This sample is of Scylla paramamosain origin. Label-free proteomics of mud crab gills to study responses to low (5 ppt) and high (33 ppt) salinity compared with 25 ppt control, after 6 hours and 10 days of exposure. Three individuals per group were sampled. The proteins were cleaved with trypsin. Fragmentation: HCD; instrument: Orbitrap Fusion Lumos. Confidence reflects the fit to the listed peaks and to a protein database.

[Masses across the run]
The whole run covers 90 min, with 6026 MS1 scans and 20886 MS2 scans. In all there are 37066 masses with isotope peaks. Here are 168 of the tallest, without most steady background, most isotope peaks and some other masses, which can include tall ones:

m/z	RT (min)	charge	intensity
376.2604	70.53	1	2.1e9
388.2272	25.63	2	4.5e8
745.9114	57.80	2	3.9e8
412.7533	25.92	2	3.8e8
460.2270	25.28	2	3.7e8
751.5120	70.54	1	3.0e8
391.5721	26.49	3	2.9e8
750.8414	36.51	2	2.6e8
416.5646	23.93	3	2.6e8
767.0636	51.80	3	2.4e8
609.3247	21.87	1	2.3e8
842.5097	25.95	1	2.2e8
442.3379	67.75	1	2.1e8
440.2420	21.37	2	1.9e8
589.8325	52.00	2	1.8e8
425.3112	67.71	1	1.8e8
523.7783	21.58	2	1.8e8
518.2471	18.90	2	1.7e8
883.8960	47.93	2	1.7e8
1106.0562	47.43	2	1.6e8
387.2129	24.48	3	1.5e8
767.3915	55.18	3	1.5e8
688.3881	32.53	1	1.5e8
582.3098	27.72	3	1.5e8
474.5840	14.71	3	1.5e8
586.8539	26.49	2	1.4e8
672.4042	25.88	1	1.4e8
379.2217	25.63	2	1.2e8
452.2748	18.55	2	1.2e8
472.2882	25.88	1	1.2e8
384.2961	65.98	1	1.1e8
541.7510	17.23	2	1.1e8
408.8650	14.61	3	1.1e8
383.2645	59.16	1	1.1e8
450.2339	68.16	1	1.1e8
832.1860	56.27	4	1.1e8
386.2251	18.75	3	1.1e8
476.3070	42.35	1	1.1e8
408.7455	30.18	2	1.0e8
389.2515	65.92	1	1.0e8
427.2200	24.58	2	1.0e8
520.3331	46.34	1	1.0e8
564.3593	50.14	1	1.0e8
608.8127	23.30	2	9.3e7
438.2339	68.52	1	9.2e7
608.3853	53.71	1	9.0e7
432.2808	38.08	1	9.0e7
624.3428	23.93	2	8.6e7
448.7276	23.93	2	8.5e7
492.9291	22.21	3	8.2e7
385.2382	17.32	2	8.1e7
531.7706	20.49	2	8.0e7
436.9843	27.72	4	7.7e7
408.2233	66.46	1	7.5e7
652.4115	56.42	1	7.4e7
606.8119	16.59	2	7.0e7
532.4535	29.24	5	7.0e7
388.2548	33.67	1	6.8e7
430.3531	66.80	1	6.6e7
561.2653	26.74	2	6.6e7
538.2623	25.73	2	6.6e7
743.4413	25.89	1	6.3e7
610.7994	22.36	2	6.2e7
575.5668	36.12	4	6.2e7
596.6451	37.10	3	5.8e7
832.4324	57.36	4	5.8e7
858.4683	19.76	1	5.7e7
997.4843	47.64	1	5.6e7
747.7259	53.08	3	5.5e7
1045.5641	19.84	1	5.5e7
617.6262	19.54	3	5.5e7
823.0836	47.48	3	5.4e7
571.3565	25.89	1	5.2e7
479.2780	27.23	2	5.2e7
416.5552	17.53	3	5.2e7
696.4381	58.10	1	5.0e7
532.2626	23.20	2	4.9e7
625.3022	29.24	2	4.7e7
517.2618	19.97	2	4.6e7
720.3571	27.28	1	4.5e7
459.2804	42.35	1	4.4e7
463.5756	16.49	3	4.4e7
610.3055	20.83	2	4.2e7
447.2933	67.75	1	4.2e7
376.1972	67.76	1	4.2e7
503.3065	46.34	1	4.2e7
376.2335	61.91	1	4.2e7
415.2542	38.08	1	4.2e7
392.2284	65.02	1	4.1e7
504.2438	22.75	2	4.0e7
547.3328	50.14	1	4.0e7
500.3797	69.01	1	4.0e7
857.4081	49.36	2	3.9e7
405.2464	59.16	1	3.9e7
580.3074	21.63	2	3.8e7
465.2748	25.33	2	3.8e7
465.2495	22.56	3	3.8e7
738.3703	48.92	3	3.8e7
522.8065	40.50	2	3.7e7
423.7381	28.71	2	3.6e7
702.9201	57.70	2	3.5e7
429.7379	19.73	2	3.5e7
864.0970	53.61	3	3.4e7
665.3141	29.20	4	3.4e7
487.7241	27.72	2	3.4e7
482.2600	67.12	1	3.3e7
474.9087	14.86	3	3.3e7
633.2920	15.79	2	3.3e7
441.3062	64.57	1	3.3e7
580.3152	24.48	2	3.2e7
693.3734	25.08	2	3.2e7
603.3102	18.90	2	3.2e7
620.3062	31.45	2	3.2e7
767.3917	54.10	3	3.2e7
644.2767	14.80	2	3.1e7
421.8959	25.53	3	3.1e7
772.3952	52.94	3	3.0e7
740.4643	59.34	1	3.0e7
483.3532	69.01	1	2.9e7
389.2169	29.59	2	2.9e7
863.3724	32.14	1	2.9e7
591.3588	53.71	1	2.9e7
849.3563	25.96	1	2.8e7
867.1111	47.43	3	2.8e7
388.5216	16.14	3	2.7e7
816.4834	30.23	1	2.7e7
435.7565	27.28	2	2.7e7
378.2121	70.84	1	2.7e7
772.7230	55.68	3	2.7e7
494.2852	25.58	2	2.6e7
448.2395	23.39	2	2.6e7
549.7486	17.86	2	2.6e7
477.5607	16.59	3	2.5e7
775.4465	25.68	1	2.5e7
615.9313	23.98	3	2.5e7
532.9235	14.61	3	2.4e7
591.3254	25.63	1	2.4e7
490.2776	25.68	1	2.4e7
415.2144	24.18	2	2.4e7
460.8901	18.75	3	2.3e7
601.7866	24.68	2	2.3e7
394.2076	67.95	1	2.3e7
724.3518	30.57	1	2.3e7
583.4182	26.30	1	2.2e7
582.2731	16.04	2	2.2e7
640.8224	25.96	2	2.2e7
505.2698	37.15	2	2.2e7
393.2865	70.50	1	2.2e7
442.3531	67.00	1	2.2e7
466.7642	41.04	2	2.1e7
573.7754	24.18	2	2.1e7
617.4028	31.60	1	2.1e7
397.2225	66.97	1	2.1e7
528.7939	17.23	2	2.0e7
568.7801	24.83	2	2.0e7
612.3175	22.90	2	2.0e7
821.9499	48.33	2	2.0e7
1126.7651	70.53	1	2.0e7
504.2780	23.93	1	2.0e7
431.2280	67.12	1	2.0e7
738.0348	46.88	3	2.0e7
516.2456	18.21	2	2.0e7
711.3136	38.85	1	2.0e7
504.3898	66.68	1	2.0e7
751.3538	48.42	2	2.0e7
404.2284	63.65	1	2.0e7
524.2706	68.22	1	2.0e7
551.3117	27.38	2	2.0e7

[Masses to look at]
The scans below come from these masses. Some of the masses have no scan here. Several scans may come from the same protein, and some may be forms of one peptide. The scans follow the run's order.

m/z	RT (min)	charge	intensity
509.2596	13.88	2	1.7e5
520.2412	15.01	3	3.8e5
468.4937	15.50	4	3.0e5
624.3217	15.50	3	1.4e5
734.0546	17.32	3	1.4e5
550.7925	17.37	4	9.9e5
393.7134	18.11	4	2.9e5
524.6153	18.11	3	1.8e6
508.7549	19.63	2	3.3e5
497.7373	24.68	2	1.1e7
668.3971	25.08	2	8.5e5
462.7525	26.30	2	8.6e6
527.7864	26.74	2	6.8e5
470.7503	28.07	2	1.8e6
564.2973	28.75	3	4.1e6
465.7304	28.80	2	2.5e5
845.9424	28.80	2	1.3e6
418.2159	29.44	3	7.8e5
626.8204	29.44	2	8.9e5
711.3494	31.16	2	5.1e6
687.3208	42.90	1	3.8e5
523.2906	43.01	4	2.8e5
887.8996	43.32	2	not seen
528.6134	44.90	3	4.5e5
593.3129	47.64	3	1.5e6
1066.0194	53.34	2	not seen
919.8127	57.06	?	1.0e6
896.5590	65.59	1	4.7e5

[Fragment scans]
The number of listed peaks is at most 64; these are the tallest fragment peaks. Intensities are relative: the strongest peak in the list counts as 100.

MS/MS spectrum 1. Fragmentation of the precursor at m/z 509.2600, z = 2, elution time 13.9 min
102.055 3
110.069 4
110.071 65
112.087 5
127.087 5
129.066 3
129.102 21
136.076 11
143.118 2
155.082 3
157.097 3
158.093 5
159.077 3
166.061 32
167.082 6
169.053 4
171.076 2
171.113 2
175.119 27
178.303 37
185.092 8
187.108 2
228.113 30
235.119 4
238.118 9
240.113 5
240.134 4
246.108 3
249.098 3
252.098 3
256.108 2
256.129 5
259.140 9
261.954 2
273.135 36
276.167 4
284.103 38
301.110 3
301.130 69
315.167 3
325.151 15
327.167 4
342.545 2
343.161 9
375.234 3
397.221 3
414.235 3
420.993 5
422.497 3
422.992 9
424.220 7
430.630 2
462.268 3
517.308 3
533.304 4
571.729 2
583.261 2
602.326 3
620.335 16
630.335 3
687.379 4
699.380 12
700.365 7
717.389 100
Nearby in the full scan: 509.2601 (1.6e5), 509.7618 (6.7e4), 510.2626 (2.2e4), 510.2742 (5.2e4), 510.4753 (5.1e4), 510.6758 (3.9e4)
Ions assigned: 175.119 is y1 +R, 276.167 is y2 +T, 375.234 is y3 +V, 462.268 is y4 +S, 533.304 is y5 +A, 620.335 is y6 +S, 717.389 is y7 +P, 301.130 is b2 +YH, 158.093 is y1-NH3, 259.140 is y2-NH3, 602.326 is y6-H2O, 699.380 is y7-H2O, 700.365 is y7-NH3, 273.135 is a2, 157.097 is int. PS-CO, 159.077 is int. SA, 167.082 is int. PS-H2O, 185.092 is int. PS, 187.108 is int. SV, 235.119 is int. HP, 238.118 is int. PSA-H2O, 246.108 is int. SAS, 256.129 is int. PSA, 343.161 is int. PSAS, 110.071 is imm. H, 112.087 is imm. R-NH3, 136.076 is imm. Y
Top candidate: YHPSASVTR
Certainty: secure, 99%
Other contenders: none close

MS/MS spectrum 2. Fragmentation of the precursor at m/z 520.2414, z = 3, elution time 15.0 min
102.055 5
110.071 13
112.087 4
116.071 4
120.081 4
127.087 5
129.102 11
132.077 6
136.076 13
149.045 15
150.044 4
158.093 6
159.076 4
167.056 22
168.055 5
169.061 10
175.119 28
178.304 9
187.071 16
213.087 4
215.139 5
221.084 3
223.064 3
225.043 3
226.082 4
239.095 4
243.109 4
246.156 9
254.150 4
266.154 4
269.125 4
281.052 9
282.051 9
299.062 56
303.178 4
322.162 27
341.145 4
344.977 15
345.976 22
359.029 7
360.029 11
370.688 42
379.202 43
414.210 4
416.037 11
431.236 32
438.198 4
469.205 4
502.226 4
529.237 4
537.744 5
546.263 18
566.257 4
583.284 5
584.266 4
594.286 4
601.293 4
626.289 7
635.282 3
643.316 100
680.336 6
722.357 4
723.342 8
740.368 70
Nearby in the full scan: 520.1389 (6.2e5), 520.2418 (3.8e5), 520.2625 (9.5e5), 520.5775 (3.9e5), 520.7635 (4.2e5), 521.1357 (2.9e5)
Ions assigned: 175.119 is y1 +R, 246.156 is y2 +A, 266.154 is y4++ +RE, 379.202 is y6++ +PE, 537.744 is y9++ +SDD, 594.286 is y10++ +I, 243.109 is b2 +NQ, 158.093 is y1-NH3, 643.316 is y5-NH3, 322.162 is y5-NH3++, 740.368 is y6-NH3, 370.688 is y6-NH3++, 529.237 is y9-NH3++, 226.082 is b2-NH3, 213.087 is int. DP, 583.284 is int. PEREA, 102.055 is imm. E, 112.087 is imm. R-NH3
Top candidate: NQEISDDPEREAR
Certainty: secure, 99%
Other contenders: none close

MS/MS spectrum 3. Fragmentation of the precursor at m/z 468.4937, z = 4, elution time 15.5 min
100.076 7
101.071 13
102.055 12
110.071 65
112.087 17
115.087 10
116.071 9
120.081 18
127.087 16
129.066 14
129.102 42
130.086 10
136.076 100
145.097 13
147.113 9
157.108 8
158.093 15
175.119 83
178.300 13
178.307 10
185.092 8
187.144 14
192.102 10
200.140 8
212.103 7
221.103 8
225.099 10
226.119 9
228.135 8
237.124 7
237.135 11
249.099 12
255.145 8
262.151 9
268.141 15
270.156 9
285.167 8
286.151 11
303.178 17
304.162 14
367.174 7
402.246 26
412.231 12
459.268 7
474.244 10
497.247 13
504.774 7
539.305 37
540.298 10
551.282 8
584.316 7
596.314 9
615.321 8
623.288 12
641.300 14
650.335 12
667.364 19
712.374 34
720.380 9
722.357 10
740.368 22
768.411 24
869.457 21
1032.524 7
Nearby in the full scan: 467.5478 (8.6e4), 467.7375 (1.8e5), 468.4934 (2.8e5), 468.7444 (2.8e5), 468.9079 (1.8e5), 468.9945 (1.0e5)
Ions assigned: 175.119 is y1 +R, 303.178 is y2 +Q, 402.246 is y3 +V, 539.305 is y4 +H, 270.156 is y4++, 667.364 is y5 +Q, 768.411 is y6 +T, 869.457 is y7 +T, 1032.524 is y8 +Y, 228.135 is b2 +VQ, 596.314 is b5 +RPD, 740.368 is b7 +GS, 157.108 is y1-H2O, 158.093 is y1-NH3, 285.167 is y2-H2O, 286.151 is y2-NH3, 650.335 is y5-NH3, 722.357 is b7-H2O, 200.140 is a2, 712.374 is a7, 237.135 is int. HV, 367.174 is int. TQH, 497.247 is int. QRPD, 101.071 is imm. Q, 110.071 is imm. H, 112.087 is imm. R-NH3, 136.076 is imm. Y
Top candidate: VQRPDGSVYTTQHVQR
Certainty: secure, 99%
Other contenders: none close

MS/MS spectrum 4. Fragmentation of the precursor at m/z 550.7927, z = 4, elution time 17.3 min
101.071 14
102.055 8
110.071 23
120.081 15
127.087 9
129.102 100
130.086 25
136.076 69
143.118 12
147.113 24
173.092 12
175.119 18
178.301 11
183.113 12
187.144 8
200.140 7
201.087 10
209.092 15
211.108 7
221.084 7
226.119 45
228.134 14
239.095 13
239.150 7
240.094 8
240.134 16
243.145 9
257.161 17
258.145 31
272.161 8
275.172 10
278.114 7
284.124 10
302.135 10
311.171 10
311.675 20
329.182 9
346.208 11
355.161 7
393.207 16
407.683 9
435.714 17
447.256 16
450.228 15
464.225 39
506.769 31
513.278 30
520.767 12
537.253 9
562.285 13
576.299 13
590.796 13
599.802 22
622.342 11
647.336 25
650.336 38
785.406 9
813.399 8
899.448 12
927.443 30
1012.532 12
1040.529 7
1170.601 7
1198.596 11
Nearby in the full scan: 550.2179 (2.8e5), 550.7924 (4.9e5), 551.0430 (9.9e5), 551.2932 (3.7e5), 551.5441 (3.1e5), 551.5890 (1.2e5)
Ions assigned: 147.113 is y1 +K, 275.172 is y2 +Q, 346.208 is y3 +A, 447.256 is y4 +T, 576.299 is y5 +E, 647.336 is y6 +A, 228.134 is b2 +LN, 513.278 is b4 +ER, 650.336 is b5 +H, 813.399 is b6 +Y, 435.714 is b7++ +G, 927.443 is b8 +G, 464.225 is b8++, 1040.529 is b9 +L, 520.767 is b9++, 1198.596 is b11 +TG, 599.802 is b11++, 129.102 is y1-H2O, 130.086 is y1-NH3, 257.161 is y2-H2O, 258.145 is y2-NH3, 211.108 is b2-NH3, 562.285 is b10-H2O++, 590.796 is b11-H2O++, 200.140 is a2, 329.182 is a3, 622.342 is a5, 785.406 is a6, 899.448 is a8, 1012.532 is a9, 1170.601 is a11, 173.092 is int. TA, 201.087 is int. AE, 243.145 is int. NK, 272.161 is int. GLT, 278.114 is int. YGG, 284.124 is int. AET-H2O, 302.135 is int. AET, 537.253 is int. NERH, 101.071 is imm. Q, 102.055 is imm. E, 110.071 is imm. H, 136.076 is imm. Y
Top candidate: LNERHYGGLTGLNKAETAQK
Certainty: secure, 99%
Other contenders: none close

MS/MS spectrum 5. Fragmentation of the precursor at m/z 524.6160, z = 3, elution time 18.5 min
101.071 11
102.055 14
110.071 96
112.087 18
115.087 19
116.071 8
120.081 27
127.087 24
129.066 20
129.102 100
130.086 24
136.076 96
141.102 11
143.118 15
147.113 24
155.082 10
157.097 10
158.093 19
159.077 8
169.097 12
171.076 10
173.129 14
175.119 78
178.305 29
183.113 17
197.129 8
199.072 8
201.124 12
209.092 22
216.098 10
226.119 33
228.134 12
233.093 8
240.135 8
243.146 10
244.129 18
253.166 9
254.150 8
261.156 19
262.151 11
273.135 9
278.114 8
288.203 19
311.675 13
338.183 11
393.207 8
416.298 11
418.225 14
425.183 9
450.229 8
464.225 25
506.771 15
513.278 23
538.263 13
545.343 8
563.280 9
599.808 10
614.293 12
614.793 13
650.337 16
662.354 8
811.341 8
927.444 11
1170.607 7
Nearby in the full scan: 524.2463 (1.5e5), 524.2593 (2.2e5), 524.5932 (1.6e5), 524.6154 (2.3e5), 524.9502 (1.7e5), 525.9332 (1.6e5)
Compared with scan 4, the neutral mass is about 628.32 Da lighter. Shared peaks include scan 4's b2, b4, b5, b8, b8++, b11++ and y1.
Ions assigned: 147.113 is y1 +K, 261.156 is y2 +N, 228.134 is b2 +LN, 513.278 is b4 +ER, 650.337 is b5 +H, 927.444 is b8 +YGG, 464.225 is b8++, 599.808 is b11++ +LTG, 129.102 is y1-H2O, 130.086 is y1-NH3, 243.146 is y2-H2O, 244.129 is y2-NH3, 278.114 is int. YGG, 102.055 is imm. E, 110.071 is imm. H, 112.087 is imm. R-NH3, 136.076 is imm. Y
Top candidate: LNERHYGGLTGLNK
Certainty: secure, 99%
Other contenders: none close

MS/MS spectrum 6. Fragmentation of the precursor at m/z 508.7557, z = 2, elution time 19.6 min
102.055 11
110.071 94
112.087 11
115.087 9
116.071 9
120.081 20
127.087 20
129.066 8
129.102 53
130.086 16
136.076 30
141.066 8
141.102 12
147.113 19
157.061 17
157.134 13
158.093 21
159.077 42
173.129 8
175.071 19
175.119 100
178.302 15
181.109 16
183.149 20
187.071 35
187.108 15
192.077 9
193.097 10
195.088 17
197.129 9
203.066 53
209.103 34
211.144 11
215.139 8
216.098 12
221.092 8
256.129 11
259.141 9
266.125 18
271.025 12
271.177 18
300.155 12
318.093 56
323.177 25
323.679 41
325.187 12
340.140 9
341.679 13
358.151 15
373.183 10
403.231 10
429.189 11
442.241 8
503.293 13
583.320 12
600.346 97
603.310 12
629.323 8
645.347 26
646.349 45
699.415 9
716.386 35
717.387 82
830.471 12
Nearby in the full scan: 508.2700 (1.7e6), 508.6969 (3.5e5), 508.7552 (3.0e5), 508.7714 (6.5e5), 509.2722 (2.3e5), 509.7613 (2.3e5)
Ions assigned: 175.119 is y1 +R, 503.293 is y4 +LNT, 600.346 is y5 +P, 699.415 is y6 +V, 203.066 is b2 +SD, 318.093 is b3 +D, 158.093 is y1-NH3, 259.141 is y2-NH3, 373.183 is y3-NH3, 583.320 is y5-NH3, 175.071 is a2, 325.187 is int. PLN, 112.087 is imm. R-NH3
Top candidate: SDDVPLNTR
Certainty: secure, 99%
Other contenders: none close

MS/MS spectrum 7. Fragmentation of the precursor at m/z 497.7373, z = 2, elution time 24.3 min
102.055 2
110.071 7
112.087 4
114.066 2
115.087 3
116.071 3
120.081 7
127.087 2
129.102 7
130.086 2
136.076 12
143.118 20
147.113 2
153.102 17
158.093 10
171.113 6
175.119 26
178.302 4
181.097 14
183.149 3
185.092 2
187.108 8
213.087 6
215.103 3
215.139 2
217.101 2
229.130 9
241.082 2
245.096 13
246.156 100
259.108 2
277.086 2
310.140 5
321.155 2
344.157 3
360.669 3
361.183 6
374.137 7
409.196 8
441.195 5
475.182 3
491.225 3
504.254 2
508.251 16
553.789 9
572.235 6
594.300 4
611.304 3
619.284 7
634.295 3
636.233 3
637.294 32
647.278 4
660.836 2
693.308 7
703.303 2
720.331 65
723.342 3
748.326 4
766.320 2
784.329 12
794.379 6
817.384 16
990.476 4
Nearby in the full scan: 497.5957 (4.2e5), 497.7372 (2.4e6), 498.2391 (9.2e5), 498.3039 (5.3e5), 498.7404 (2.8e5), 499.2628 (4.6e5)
Ions assigned: 175.119 is y1 +R, 246.156 is y2 +A, 361.183 is y3 +D, 508.251 is y4 +F, 637.294 is y5 +E, 784.329 is y6 +M[Oxidation], 441.195 is y7++ +P, 634.295 is b5, 158.093 is y1-NH3, 229.130 is y2-NH3, 344.157 is y3-NH3, 491.225 is y4-NH3, 619.284 is y5-H2O, 720.331 is y6-CH4SO, 766.320 is y6-H2O, 817.384 is y7-CH4SO, 409.196 is y7-CH4SO++, 183.149 is a2, 217.101 is int. PM[Oxidation]-CO, 245.096 is int. PM[Oxidation], 277.086 is int. M[Oxidation]E, 374.137 is int. PM[Oxidation]E, 636.233 is int. PM[Oxidation]EFD, 102.055 is imm. E, 112.087 is imm. R-NH3, 120.081 is imm. F
Top candidate: IPM[Oxidation]EFDAR
Certainty: secure, 99%
Other contenders: none close

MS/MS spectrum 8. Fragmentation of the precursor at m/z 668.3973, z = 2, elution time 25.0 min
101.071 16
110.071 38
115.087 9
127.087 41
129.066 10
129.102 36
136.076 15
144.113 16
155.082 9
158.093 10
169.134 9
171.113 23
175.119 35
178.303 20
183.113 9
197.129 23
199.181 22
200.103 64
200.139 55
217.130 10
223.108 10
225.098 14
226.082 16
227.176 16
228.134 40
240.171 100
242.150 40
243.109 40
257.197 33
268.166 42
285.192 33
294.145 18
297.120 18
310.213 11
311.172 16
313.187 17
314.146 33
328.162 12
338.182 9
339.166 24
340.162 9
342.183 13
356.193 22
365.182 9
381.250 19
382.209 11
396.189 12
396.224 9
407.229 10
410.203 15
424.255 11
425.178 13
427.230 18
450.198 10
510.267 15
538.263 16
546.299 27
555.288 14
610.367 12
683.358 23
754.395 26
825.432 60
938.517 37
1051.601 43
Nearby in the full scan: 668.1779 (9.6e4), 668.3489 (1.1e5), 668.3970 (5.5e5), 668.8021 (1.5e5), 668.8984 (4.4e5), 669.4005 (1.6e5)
Ions assigned: 175.119 is y1 +R, 546.299 is y5, 683.358 is y6 +H, 342.183 is y6++, 754.395 is y7 +A, 825.432 is y8 +A, 938.517 is y9 +I, 1051.601 is y10 +L, 285.192 is b2 +K[Carbamyl]I, 158.093 is y1-NH3, 268.166 is b2-NH3, 381.250 is b3-NH3, 144.113 is a1, 257.197 is a2, 110.071 is imm. H
Top candidate: K[Carbamyl]ILIAAHGNSLR
Certainty: favoured, 65%
Other contenders: [Carbamyl]-KILIAAHGNSLR, outside chance, 5%; something else, outside chance, 30%
These differ only in where the modification sits.

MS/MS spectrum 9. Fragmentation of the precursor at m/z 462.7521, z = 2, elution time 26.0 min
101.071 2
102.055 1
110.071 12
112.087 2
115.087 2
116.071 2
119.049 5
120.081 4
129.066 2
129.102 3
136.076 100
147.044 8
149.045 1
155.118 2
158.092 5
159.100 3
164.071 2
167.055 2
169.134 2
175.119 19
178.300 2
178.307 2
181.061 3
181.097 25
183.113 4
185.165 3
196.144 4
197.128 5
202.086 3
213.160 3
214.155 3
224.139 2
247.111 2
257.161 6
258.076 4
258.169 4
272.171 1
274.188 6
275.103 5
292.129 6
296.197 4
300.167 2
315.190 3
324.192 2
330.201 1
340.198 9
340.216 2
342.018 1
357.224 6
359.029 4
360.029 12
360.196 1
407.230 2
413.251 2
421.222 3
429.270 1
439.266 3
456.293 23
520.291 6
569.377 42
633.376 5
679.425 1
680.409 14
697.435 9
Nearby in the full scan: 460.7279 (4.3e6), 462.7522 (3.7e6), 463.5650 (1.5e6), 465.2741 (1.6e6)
Ions assigned: 175.119 is y1 +R, 274.188 is y2 +V, 421.222 is y3 +M[Oxidation], 520.291 is y4 +V, 633.376 is y5 +I, 292.129 is b2 +YQ, 158.092 is y1-NH3, 257.161 is y2-NH3, 357.224 is y3-CH4SO, 456.293 is y4-CH4SO, 569.377 is y5-CH4SO, 697.435 is y6-CH4SO, 275.103 is b2-NH3, 360.196 is int. IVM[Oxidation], 101.071 is imm. Q, 112.087 is imm. R-NH3, 136.076 is imm. Y
Top candidate: YQIVM[Oxidation]VR
Certainty: secure, 99%
Other contenders: none close

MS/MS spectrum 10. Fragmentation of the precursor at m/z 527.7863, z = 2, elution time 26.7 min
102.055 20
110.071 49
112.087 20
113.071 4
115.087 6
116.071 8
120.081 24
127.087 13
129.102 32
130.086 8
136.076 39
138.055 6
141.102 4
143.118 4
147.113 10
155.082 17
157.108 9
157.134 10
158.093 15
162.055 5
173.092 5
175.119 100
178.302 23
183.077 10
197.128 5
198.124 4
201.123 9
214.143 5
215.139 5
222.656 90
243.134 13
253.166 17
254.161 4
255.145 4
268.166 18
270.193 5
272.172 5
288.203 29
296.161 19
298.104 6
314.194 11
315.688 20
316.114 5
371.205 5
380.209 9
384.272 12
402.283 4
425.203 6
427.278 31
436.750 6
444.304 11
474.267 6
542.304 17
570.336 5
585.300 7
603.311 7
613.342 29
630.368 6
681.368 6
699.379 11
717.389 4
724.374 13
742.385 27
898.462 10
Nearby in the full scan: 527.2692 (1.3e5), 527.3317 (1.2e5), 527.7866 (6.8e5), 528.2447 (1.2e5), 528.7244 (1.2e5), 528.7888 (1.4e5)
Ions assigned: 175.119 is y1 +R, 444.304 is y3 +IR, 630.368 is y5 +AD, 315.688 is y5++, 380.209 is y6++ +E, 436.750 is y7++ +I, 183.077 is b2 +[Gln->pyro-Glu]-QA, 296.161 is b3 +I, 425.203 is b4 +E, 157.108 is y1-H2O, 158.093 is y1-NH3, 314.194 is y2-NH3, 427.278 is y3-NH3, 542.304 is y4-NH3, 613.342 is y5-NH3, 742.385 is y6-NH3, 371.205 is y6-H2O++, 155.082 is a2, 268.166 is a3, 298.104 is int. EAD-H2O, 316.114 is int. EAD, 102.055 is imm. E, 112.087 is imm. R-NH3
Top candidate: [Gln->pyro-Glu]-QAIEADIRR
Certainty: secure, 99%
Other contenders: none close

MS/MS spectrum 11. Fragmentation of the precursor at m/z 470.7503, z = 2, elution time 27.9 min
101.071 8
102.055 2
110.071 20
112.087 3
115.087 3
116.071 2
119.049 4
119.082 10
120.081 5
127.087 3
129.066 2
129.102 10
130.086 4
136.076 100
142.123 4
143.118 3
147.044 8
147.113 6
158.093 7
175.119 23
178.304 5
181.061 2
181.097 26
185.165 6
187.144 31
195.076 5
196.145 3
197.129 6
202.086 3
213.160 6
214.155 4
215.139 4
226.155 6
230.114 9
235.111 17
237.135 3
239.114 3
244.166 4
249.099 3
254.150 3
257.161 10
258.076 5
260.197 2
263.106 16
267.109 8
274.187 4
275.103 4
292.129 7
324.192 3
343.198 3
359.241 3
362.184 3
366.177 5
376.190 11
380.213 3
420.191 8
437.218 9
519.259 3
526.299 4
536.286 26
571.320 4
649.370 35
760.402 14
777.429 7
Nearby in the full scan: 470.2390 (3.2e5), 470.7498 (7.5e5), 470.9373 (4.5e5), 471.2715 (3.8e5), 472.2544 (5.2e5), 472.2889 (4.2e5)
Relative to scan 9, this peptide measures about 16.00 Da heavier. Recurring here: that scan's b2, y1 and y2. Shifted by that mass: scan 9's y3 to 437.218, y4 to 536.286, y5 to 649.370.
Ions assigned: 175.119 is y1 +R, 274.187 is y2 +V, 437.218 is y3 +M[Dioxidation], 536.286 is y4 +V, 649.370 is y5 +I, 777.429 is y6 +Q, 292.129 is b2 +YQ, 158.093 is y1-NH3, 257.161 is y2-NH3, 420.191 is y3-NH3, 519.259 is y4-NH3, 760.402 is y6-NH3, 275.103 is b2-NH3, 185.165 is int. IV-CO, 213.160 is int. IV, 235.111 is int. VM[Dioxidation]-CO, 263.106 is int. VM[Dioxidation], 376.190 is int. IVM[Dioxidation], 101.071 is imm. Q, 112.087 is imm. R-NH3, 136.076 is imm. Y
Top candidate: YQIVM[Dioxidation]VR
Certainty: probable, 90%
Other contenders: none close

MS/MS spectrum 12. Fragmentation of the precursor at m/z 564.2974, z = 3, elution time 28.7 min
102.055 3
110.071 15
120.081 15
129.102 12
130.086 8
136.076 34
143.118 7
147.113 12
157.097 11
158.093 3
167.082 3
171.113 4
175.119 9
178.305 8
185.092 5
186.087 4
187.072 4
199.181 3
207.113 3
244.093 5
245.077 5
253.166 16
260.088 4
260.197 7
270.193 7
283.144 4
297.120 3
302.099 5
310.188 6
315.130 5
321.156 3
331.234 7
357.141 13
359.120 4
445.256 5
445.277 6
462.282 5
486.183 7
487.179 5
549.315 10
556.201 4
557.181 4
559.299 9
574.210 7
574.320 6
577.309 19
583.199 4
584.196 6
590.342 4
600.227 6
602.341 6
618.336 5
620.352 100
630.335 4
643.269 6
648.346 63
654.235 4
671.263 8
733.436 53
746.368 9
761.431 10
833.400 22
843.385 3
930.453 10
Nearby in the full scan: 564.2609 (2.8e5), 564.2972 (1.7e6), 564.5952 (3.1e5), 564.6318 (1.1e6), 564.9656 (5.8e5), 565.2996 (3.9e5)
Ions assigned: 147.113 is y1 +K, 260.197 is y2 +L, 331.234 is y3 +A, 445.277 is y4 +N, 574.320 is y5 +E, 746.368 is y7 +GD, 833.400 is y8 +S, 930.453 is y9 +P, 270.193 is b2 +IR, 577.309 is b5 +GYS, 648.346 is b6 +A, 761.431 is b7 +I, 129.102 is y1-H2O, 130.086 is y1-NH3, 253.166 is b2-NH3, 310.188 is b3-NH3, 559.299 is b5-H2O, 630.335 is b6-H2O, 549.315 is a5, 620.352 is a6, 733.436 is a7, 260.088 is int. SGD, 297.120 is int. ENA-H2O, 302.099 is int. GDE, 315.130 is int. ENA, 357.141 is int. PSGD, 359.120 is int. DEN, 486.183 is int. PSGDE, 600.227 is int. PSGDEN, 102.055 is imm. E, 136.076 is imm. Y
Top candidate: IRGYSAIPSGDENALK
Certainty: secure, 99%
Other contenders: none close

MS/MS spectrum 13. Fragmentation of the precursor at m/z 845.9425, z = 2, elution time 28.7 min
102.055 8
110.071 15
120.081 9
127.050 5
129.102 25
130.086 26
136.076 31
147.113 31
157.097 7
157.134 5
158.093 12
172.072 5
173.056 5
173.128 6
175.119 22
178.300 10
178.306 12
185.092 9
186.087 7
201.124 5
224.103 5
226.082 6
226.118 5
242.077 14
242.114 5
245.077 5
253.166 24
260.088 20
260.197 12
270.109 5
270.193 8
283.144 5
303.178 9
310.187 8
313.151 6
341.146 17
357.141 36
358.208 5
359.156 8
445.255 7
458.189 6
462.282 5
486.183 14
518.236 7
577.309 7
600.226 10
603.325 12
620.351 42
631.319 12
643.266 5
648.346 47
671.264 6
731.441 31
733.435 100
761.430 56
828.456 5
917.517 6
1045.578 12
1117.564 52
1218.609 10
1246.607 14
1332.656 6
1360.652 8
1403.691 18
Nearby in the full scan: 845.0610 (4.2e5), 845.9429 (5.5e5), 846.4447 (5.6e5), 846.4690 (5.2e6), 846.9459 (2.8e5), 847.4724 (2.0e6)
Same neutral mass as scan 12, in a different charge state and at about the same time. The peaks in common include that scan's b2, b5, b6, b7, y1 and y2.
Ions assigned: 147.113 is y1 +K, 260.197 is y2 +L, 270.193 is b2 +IR, 577.309 is b5 +GYS, 648.346 is b6 +A, 761.430 is b7 +I, 1117.564 is b11, 1246.607 is b12 +E, 1360.652 is b13 +N, 129.102 is y1-H2O, 130.086 is y1-NH3, 1403.691 is y14-H2O, 253.166 is b2-NH3, 310.187 is b3-NH3, 631.319 is b6-NH3, 620.351 is a6, 733.435 is a7, 1218.609 is a12, 1332.656 is a13, 224.103 is int. PSG-H2O, 242.077 is int. SGD-H2O, 242.114 is int. PSG, 260.088 is int. SGD, 357.141 is int. PSGD, 486.183 is int. PSGDE, 600.226 is int. PSGDEN, 102.055 is imm. E, 136.076 is imm. Y
Top candidate: IRGYSAIPSGDENALK
Certainty: secure, 99%
Other contenders: none close

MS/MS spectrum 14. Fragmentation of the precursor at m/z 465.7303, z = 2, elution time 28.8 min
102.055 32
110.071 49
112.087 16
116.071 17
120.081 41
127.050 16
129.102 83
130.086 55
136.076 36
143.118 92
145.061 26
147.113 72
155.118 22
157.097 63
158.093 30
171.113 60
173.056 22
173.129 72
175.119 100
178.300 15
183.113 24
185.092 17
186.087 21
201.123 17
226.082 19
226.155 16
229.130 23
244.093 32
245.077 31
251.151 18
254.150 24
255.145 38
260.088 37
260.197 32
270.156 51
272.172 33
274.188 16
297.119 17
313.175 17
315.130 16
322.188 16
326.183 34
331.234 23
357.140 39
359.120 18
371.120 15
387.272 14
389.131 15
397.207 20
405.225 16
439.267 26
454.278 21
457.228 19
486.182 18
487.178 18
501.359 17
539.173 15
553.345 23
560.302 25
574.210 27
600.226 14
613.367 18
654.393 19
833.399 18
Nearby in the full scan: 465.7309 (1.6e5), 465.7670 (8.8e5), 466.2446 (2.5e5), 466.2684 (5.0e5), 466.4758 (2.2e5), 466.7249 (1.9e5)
Compared with scan 12, the neutral mass is about 760.42 Da lighter. Shared peaks include that scan's y1, y2, y3 and y8.
Ions assigned: 147.113 is y1 +K, 260.197 is y2 +L, 331.234 is y3 +A, 833.399 is y8, 185.092 is b2 +PS, 357.140 is b4 +GD, 486.182 is b5 +E, 600.226 is b6 +N, 129.102 is y1-H2O, 130.086 is y1-NH3, 157.097 is a2, 102.055 is imm. E
Top candidate: PSGDENALK
Certainty: secure, 99%
Other contenders: none close

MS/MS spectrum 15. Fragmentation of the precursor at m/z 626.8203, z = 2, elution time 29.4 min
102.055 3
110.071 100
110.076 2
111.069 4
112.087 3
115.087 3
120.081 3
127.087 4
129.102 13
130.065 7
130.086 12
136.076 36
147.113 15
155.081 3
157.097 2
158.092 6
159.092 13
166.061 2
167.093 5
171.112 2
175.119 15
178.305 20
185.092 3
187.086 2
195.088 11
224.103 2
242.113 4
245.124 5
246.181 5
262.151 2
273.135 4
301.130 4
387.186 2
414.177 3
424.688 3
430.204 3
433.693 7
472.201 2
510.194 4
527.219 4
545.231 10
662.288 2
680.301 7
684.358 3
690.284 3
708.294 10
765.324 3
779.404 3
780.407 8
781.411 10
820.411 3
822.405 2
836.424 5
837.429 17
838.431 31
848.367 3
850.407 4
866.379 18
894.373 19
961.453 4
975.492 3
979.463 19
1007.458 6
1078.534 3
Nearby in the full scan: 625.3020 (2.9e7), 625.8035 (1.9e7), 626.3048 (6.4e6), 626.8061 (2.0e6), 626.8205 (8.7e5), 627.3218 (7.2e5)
Ions assigned: 147.113 is y1 +K, 246.181 is y2 +V, 430.204 is b4, 545.231 is b5 +D, 708.294 is b6 +Y, 894.373 is b7 +W, 1007.458 is b8 +L, 129.102 is y1-H2O, 130.086 is y1-NH3, 527.219 is b5-H2O, 690.284 is b6-H2O, 102.055 is a1, 680.301 is a6, 866.379 is a7, 979.463 is a8, 112.087 is imm. R-NH3, 136.076 is imm. Y, 159.092 is imm. W
Top candidate: ESGRDYWLVK
Certainty: probable, 95%
Other contenders: none close

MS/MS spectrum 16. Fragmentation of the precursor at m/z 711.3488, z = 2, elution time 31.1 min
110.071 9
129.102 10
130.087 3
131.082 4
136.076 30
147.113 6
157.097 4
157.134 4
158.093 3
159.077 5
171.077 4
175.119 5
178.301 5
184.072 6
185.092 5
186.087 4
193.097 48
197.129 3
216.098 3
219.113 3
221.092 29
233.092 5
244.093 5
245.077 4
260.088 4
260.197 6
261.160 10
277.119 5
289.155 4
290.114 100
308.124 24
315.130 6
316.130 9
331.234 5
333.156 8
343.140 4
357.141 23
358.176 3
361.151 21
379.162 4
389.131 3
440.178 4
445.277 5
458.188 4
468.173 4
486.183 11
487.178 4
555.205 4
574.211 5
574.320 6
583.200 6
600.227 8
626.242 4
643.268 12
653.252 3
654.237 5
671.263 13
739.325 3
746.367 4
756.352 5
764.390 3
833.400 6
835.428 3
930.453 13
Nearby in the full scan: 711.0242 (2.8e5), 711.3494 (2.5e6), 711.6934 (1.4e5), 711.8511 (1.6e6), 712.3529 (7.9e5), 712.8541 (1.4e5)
Compared with scan 12, this peptide measures about 269.19 Da lighter. Recurring here: that scan's y1, y2, y3, y4, y5, y7, y8 and y9. Moved by the same mass: that scan's b5 to 308.124 (b3 here), b6 to 379.162 (b4 here).
Ions assigned: 147.113 is y1 +K, 260.197 is y2 +L, 331.234 is y3 +A, 445.277 is y4 +N, 574.320 is y5 +E, 746.367 is y7 +GD, 833.400 is y8 +S, 930.453 is y9 +P, 221.092 is b2 +GY, 308.124 is b3 +S, 379.162 is b4 +A, 129.102 is y1-H2O, 130.087 is y1-NH3, 290.114 is b3-H2O, 361.151 is b4-H2O, 193.097 is a2, 131.082 is int. SA-CO, 157.097 is int. PS-CO, 158.093 is int. NA-CO, 159.077 is int. SA, 185.092 is int. PS, 186.087 is int. NA, 216.098 is int. EN-CO, 244.093 is int. EN, 245.077 is int. DE, 260.088 is int. SGD, 315.130 is int. ENA, 357.141 is int. PSGD, 389.131 is int. SGDE, 486.183 is int. PSGDE, 600.227 is int. PSGDEN, 136.076 is imm. Y
Top candidate: GYSAIPSGDENALK
Certainty: secure, 99%
Other contenders: none close

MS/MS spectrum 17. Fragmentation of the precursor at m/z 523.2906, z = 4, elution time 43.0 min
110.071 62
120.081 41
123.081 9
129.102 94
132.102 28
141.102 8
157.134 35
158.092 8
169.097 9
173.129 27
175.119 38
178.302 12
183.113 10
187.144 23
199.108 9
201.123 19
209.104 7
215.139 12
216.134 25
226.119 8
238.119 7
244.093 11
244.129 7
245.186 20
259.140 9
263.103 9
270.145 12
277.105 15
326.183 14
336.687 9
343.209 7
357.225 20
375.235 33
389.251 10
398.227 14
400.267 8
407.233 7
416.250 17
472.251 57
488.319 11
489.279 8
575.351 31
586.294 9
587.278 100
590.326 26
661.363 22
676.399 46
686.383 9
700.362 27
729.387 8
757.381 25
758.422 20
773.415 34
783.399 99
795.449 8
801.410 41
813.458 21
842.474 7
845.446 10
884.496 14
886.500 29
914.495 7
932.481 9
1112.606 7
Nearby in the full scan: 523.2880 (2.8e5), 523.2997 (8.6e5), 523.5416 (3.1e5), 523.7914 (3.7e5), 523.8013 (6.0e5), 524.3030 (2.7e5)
Ions assigned: 175.119 is y1 +R, 389.251 is y3 +LT, 488.319 is y4 +V, 575.351 is y5 +S, 676.399 is y6 +T, 813.458 is y7 +H, 407.233 is y7++, 884.496 is y8 +A, 1112.606 is y10 +DL, 472.251 is b13+++, 158.092 is y1-NH3, 259.140 is y2-NH3, 795.449 is y7-H2O, 398.227 is y7-H2O++, 270.145 is b6-NH3++, 157.134 is a2, 244.093 is int. DAG, 110.071 is imm. H, 120.081 is imm. F
Top candidate: ALKDAGFKFDLAHTSVLTR
Certainty: probable, 90%
Other contenders: none close

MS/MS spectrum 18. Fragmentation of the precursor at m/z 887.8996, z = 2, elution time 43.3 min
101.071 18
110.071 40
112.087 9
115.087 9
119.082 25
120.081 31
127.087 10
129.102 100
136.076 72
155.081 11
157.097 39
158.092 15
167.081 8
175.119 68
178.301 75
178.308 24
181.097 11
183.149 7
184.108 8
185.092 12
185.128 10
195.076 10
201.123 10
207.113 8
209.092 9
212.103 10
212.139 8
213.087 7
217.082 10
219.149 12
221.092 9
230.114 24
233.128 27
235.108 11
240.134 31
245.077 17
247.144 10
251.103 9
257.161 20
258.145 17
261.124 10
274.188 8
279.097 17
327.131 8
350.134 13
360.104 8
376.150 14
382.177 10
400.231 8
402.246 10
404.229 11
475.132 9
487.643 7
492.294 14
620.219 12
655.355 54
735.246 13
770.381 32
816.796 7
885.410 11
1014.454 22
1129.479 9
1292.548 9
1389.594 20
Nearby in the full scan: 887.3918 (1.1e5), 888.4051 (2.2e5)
Ions assigned: 175.119 is y1 +R, 274.188 is y2 +V, 492.294 is y4 +AF, 655.355 is y5 +Y, 770.381 is y6 +D, 885.410 is y7 +D, 1014.454 is y8 +E, 1129.479 is y9 +D, 1292.548 is y10 +Y, 1389.594 is y11 +P, 157.097 is b2 +GV, 258.145 is b3 +T, 158.092 is y1-NH3, 257.161 is y2-NH3, 404.229 is y3-NH3, 240.134 is b3-H2O, 129.102 is a2, 201.123 is int. VT, 207.113 is int. YA-CO, 212.103 is int. TQ-H2O, 217.082 is int. DE-CO, 219.149 is int. FV-CO, 230.114 is int. TQ, 233.128 is int. PY-CO, 235.108 is int. YA, 245.077 is int. DE, 247.144 is int. FV, 251.103 is int. YD-CO, 261.124 is int. PY, 279.097 is int. YD, 350.134 is int. DYA, 360.104 is int. DED, 376.150 is int. PYD, 382.177 is int. YAF, 475.132 is int. DEDD, 620.219 is int. PYDED, 735.246 is int. PYDEDD, 101.071 is imm. Q, 112.087 is imm. R-NH3, 120.081 is imm. F, 136.076 is imm. Y
Top candidate: GVTQPYDEDDYAFVR
Certainty: secure, 99%
Other contenders: none close

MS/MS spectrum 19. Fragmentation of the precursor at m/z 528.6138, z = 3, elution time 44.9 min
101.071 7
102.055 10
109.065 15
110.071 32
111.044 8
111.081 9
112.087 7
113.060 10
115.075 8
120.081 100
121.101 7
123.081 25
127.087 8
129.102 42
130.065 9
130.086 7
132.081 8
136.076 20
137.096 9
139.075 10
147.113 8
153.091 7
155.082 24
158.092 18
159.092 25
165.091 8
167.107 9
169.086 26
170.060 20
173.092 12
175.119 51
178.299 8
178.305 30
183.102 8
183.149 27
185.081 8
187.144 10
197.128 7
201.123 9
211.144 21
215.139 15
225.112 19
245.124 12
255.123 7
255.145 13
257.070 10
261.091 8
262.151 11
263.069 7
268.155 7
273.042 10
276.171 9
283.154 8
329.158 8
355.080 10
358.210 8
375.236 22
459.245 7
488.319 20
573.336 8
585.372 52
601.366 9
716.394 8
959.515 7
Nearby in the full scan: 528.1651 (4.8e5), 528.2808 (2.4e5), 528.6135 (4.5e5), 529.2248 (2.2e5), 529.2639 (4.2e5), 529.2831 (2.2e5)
Ions assigned: 175.119 is y1 +R, 262.151 is y2 +S, 488.319 is y4 +II, 585.372 is y5 +P, 276.171 is b2 +FK, 375.236 is b3 +V, 158.092 is y1-NH3, 245.124 is y2-NH3, 358.210 is b3-NH3, 101.071 is imm. Q, 112.087 is imm. R-NH3, 120.081 is imm. F
Top candidate: FKVDM[Oxidation]SQFPIISR
Certainty: secure, 98%
Other contenders: none close

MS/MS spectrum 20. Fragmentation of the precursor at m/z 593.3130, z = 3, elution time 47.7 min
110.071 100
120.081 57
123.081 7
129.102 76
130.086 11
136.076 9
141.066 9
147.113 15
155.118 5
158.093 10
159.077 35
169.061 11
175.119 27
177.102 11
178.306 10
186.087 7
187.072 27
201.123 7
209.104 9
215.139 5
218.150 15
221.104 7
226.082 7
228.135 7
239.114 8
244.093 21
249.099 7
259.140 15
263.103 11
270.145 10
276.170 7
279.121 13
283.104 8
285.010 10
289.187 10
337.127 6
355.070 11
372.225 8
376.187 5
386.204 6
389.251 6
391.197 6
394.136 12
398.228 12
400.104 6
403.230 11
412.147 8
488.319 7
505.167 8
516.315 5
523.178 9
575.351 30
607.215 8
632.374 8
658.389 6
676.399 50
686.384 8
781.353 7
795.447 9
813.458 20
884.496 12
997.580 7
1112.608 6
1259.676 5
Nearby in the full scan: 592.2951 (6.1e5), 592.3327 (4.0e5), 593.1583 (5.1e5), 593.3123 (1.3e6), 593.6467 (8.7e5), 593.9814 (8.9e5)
Relative to scan 17, this peptide measures about 312.22 Da lighter. Shared peaks include scan 17's y1, y3, y4, y5, y6, y7, y8 and y10.
Ions assigned: 175.119 is y1 +R, 276.170 is y2 +T, 389.251 is y3 +L, 488.319 is y4 +V, 575.351 is y5 +S, 676.399 is y6 +T, 813.458 is y7 +H, 884.496 is y8 +A, 997.580 is y9 +L, 1112.608 is y10 +D, 1259.676 is y11 +F, 187.072 is b2 +DA, 244.093 is b3 +G, 781.353 is b7, 158.093 is y1-NH3, 259.140 is y2-NH3, 372.225 is y3-NH3, 658.389 is y6-H2O, 795.447 is y7-H2O, 398.228 is y7-H2O++, 169.061 is b2-H2O, 226.082 is b3-H2O, 159.077 is a2, 209.104 is int. AH, 215.139 is int. LT, 221.104 is int. HT-H2O, 239.114 is int. HT, 263.103 is int. FD, 376.187 is int. FDL, 391.197 is int. KFD, 110.071 is imm. H, 120.081 is imm. F
Top candidate: DAGFKFDLAHTSVLTR
Certainty: secure, 99%
Other contenders: none close

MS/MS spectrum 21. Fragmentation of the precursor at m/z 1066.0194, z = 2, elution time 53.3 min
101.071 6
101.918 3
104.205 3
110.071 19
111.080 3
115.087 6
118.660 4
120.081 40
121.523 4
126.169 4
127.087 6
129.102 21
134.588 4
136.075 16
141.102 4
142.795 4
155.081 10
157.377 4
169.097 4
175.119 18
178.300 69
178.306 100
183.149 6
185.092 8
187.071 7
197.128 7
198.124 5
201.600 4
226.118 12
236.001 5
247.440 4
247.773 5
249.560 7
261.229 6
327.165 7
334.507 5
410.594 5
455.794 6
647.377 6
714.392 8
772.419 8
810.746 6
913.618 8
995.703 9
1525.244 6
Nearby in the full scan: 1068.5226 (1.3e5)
Ions assigned: no ion series assigned
Top candidate: no reliable match

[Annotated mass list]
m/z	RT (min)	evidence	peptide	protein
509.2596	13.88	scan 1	YHPSASVTR	Cathepsin L1-like (A0AAW0T869)
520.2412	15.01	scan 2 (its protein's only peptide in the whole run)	NQEISDDPEREAR	Corrinoid adenosyltransferase MMAB (A0AAW0V4J9) (rests on one peptide)
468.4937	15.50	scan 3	VQRPDGSVYTTQHVQR	Calponin-homology (CH) domain-containing protein (A0AAW0SWZ8)
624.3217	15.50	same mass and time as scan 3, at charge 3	VQRPDGSVYTTQHVQR	Calponin-homology (CH) domain-containing protein (A0AAW0SWZ8)
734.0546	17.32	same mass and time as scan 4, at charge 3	LNERHYGGLTGLNKAETAQK	Phosphoglycerate mutase (A0AAW0TIS7)
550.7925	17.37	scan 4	LNERHYGGLTGLNKAETAQK	Phosphoglycerate mutase (A0AAW0TIS7)
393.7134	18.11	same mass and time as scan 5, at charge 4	LNERHYGGLTGLNK	Phosphoglycerate mutase (A0AAW0TIS7)
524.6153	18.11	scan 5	LNERHYGGLTGLNK	Phosphoglycerate mutase (A0AAW0TIS7)
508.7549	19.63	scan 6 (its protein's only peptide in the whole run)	SDDVPLNTR	Uncharacterized protein (A0AAW0SXI1) (rests on one peptide)
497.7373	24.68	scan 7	IPM[Oxidation]EFDAR	SMB domain-containing protein (A0AAW0V3Y8)
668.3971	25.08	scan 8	K[Carbamyl]ILIAAHGNSLR (uncertain)	Phosphoglycerate mutase (A0AAW0TIS7), if the peptide is right
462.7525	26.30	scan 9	YQIVM[Oxidation]VR	Phosphoglycerate mutase (A0AAW0TIS7)
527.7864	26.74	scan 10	[Gln->pyro-Glu]-QAIEADIRR	vesicle-fusing ATPase (A0AAW0TRK6)
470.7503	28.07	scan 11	YQIVM[Dioxidation]VR	Phosphoglycerate mutase (A0AAW0TIS7)
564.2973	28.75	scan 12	IRGYSAIPSGDENALK	Cathepsin L1-like (A0AAW0T869)
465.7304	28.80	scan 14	PSGDENALK	Cathepsin L1-like (A0AAW0T869)
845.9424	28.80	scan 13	IRGYSAIPSGDENALK	Cathepsin L1-like (A0AAW0T869)
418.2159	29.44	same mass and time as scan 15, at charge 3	ESGRDYWLVK	Cathepsin L1-like (A0AAW0T869)
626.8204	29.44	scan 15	ESGRDYWLVK	Cathepsin L1-like (A0AAW0T869)
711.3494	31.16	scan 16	GYSAIPSGDENALK	Cathepsin L1-like (A0AAW0T869)
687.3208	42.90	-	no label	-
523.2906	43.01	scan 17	ALKDAGFKFDLAHTSVLTR	Phosphoglycerate mutase (A0AAW0TIS7)
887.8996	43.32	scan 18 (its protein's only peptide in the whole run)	GVTQPYDEDDYAFVR	MOSC domain-containing protein (A0AAW0T996) (rests on one peptide)
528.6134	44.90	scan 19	FKVDM[Oxidation]SQFPIISR	maleylacetoacetate isomerase (A0AAW0UGG4)
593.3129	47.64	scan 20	DAGFKFDLAHTSVLTR	Phosphoglycerate mutase (A0AAW0TIS7)
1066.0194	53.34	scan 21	no label	-
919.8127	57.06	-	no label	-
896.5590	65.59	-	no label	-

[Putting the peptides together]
- Scans 1, 12, 13, 14, 15 and 16: 5 peptides of Cathepsin L1-like (O3P69_019055, A0AAW0T869). These scans cover residues 218-242 and 292-301 of its 335 residues.
- Scans 4, 5, 9, 11, 17 and 20: 5 peptides of Phosphoglycerate mutase (O3P69_017993, A0AAW0TIS7). These scans cover residues 64-70, 104-122 and 147-166 of its 314 residues. Scan 8 may belong here too.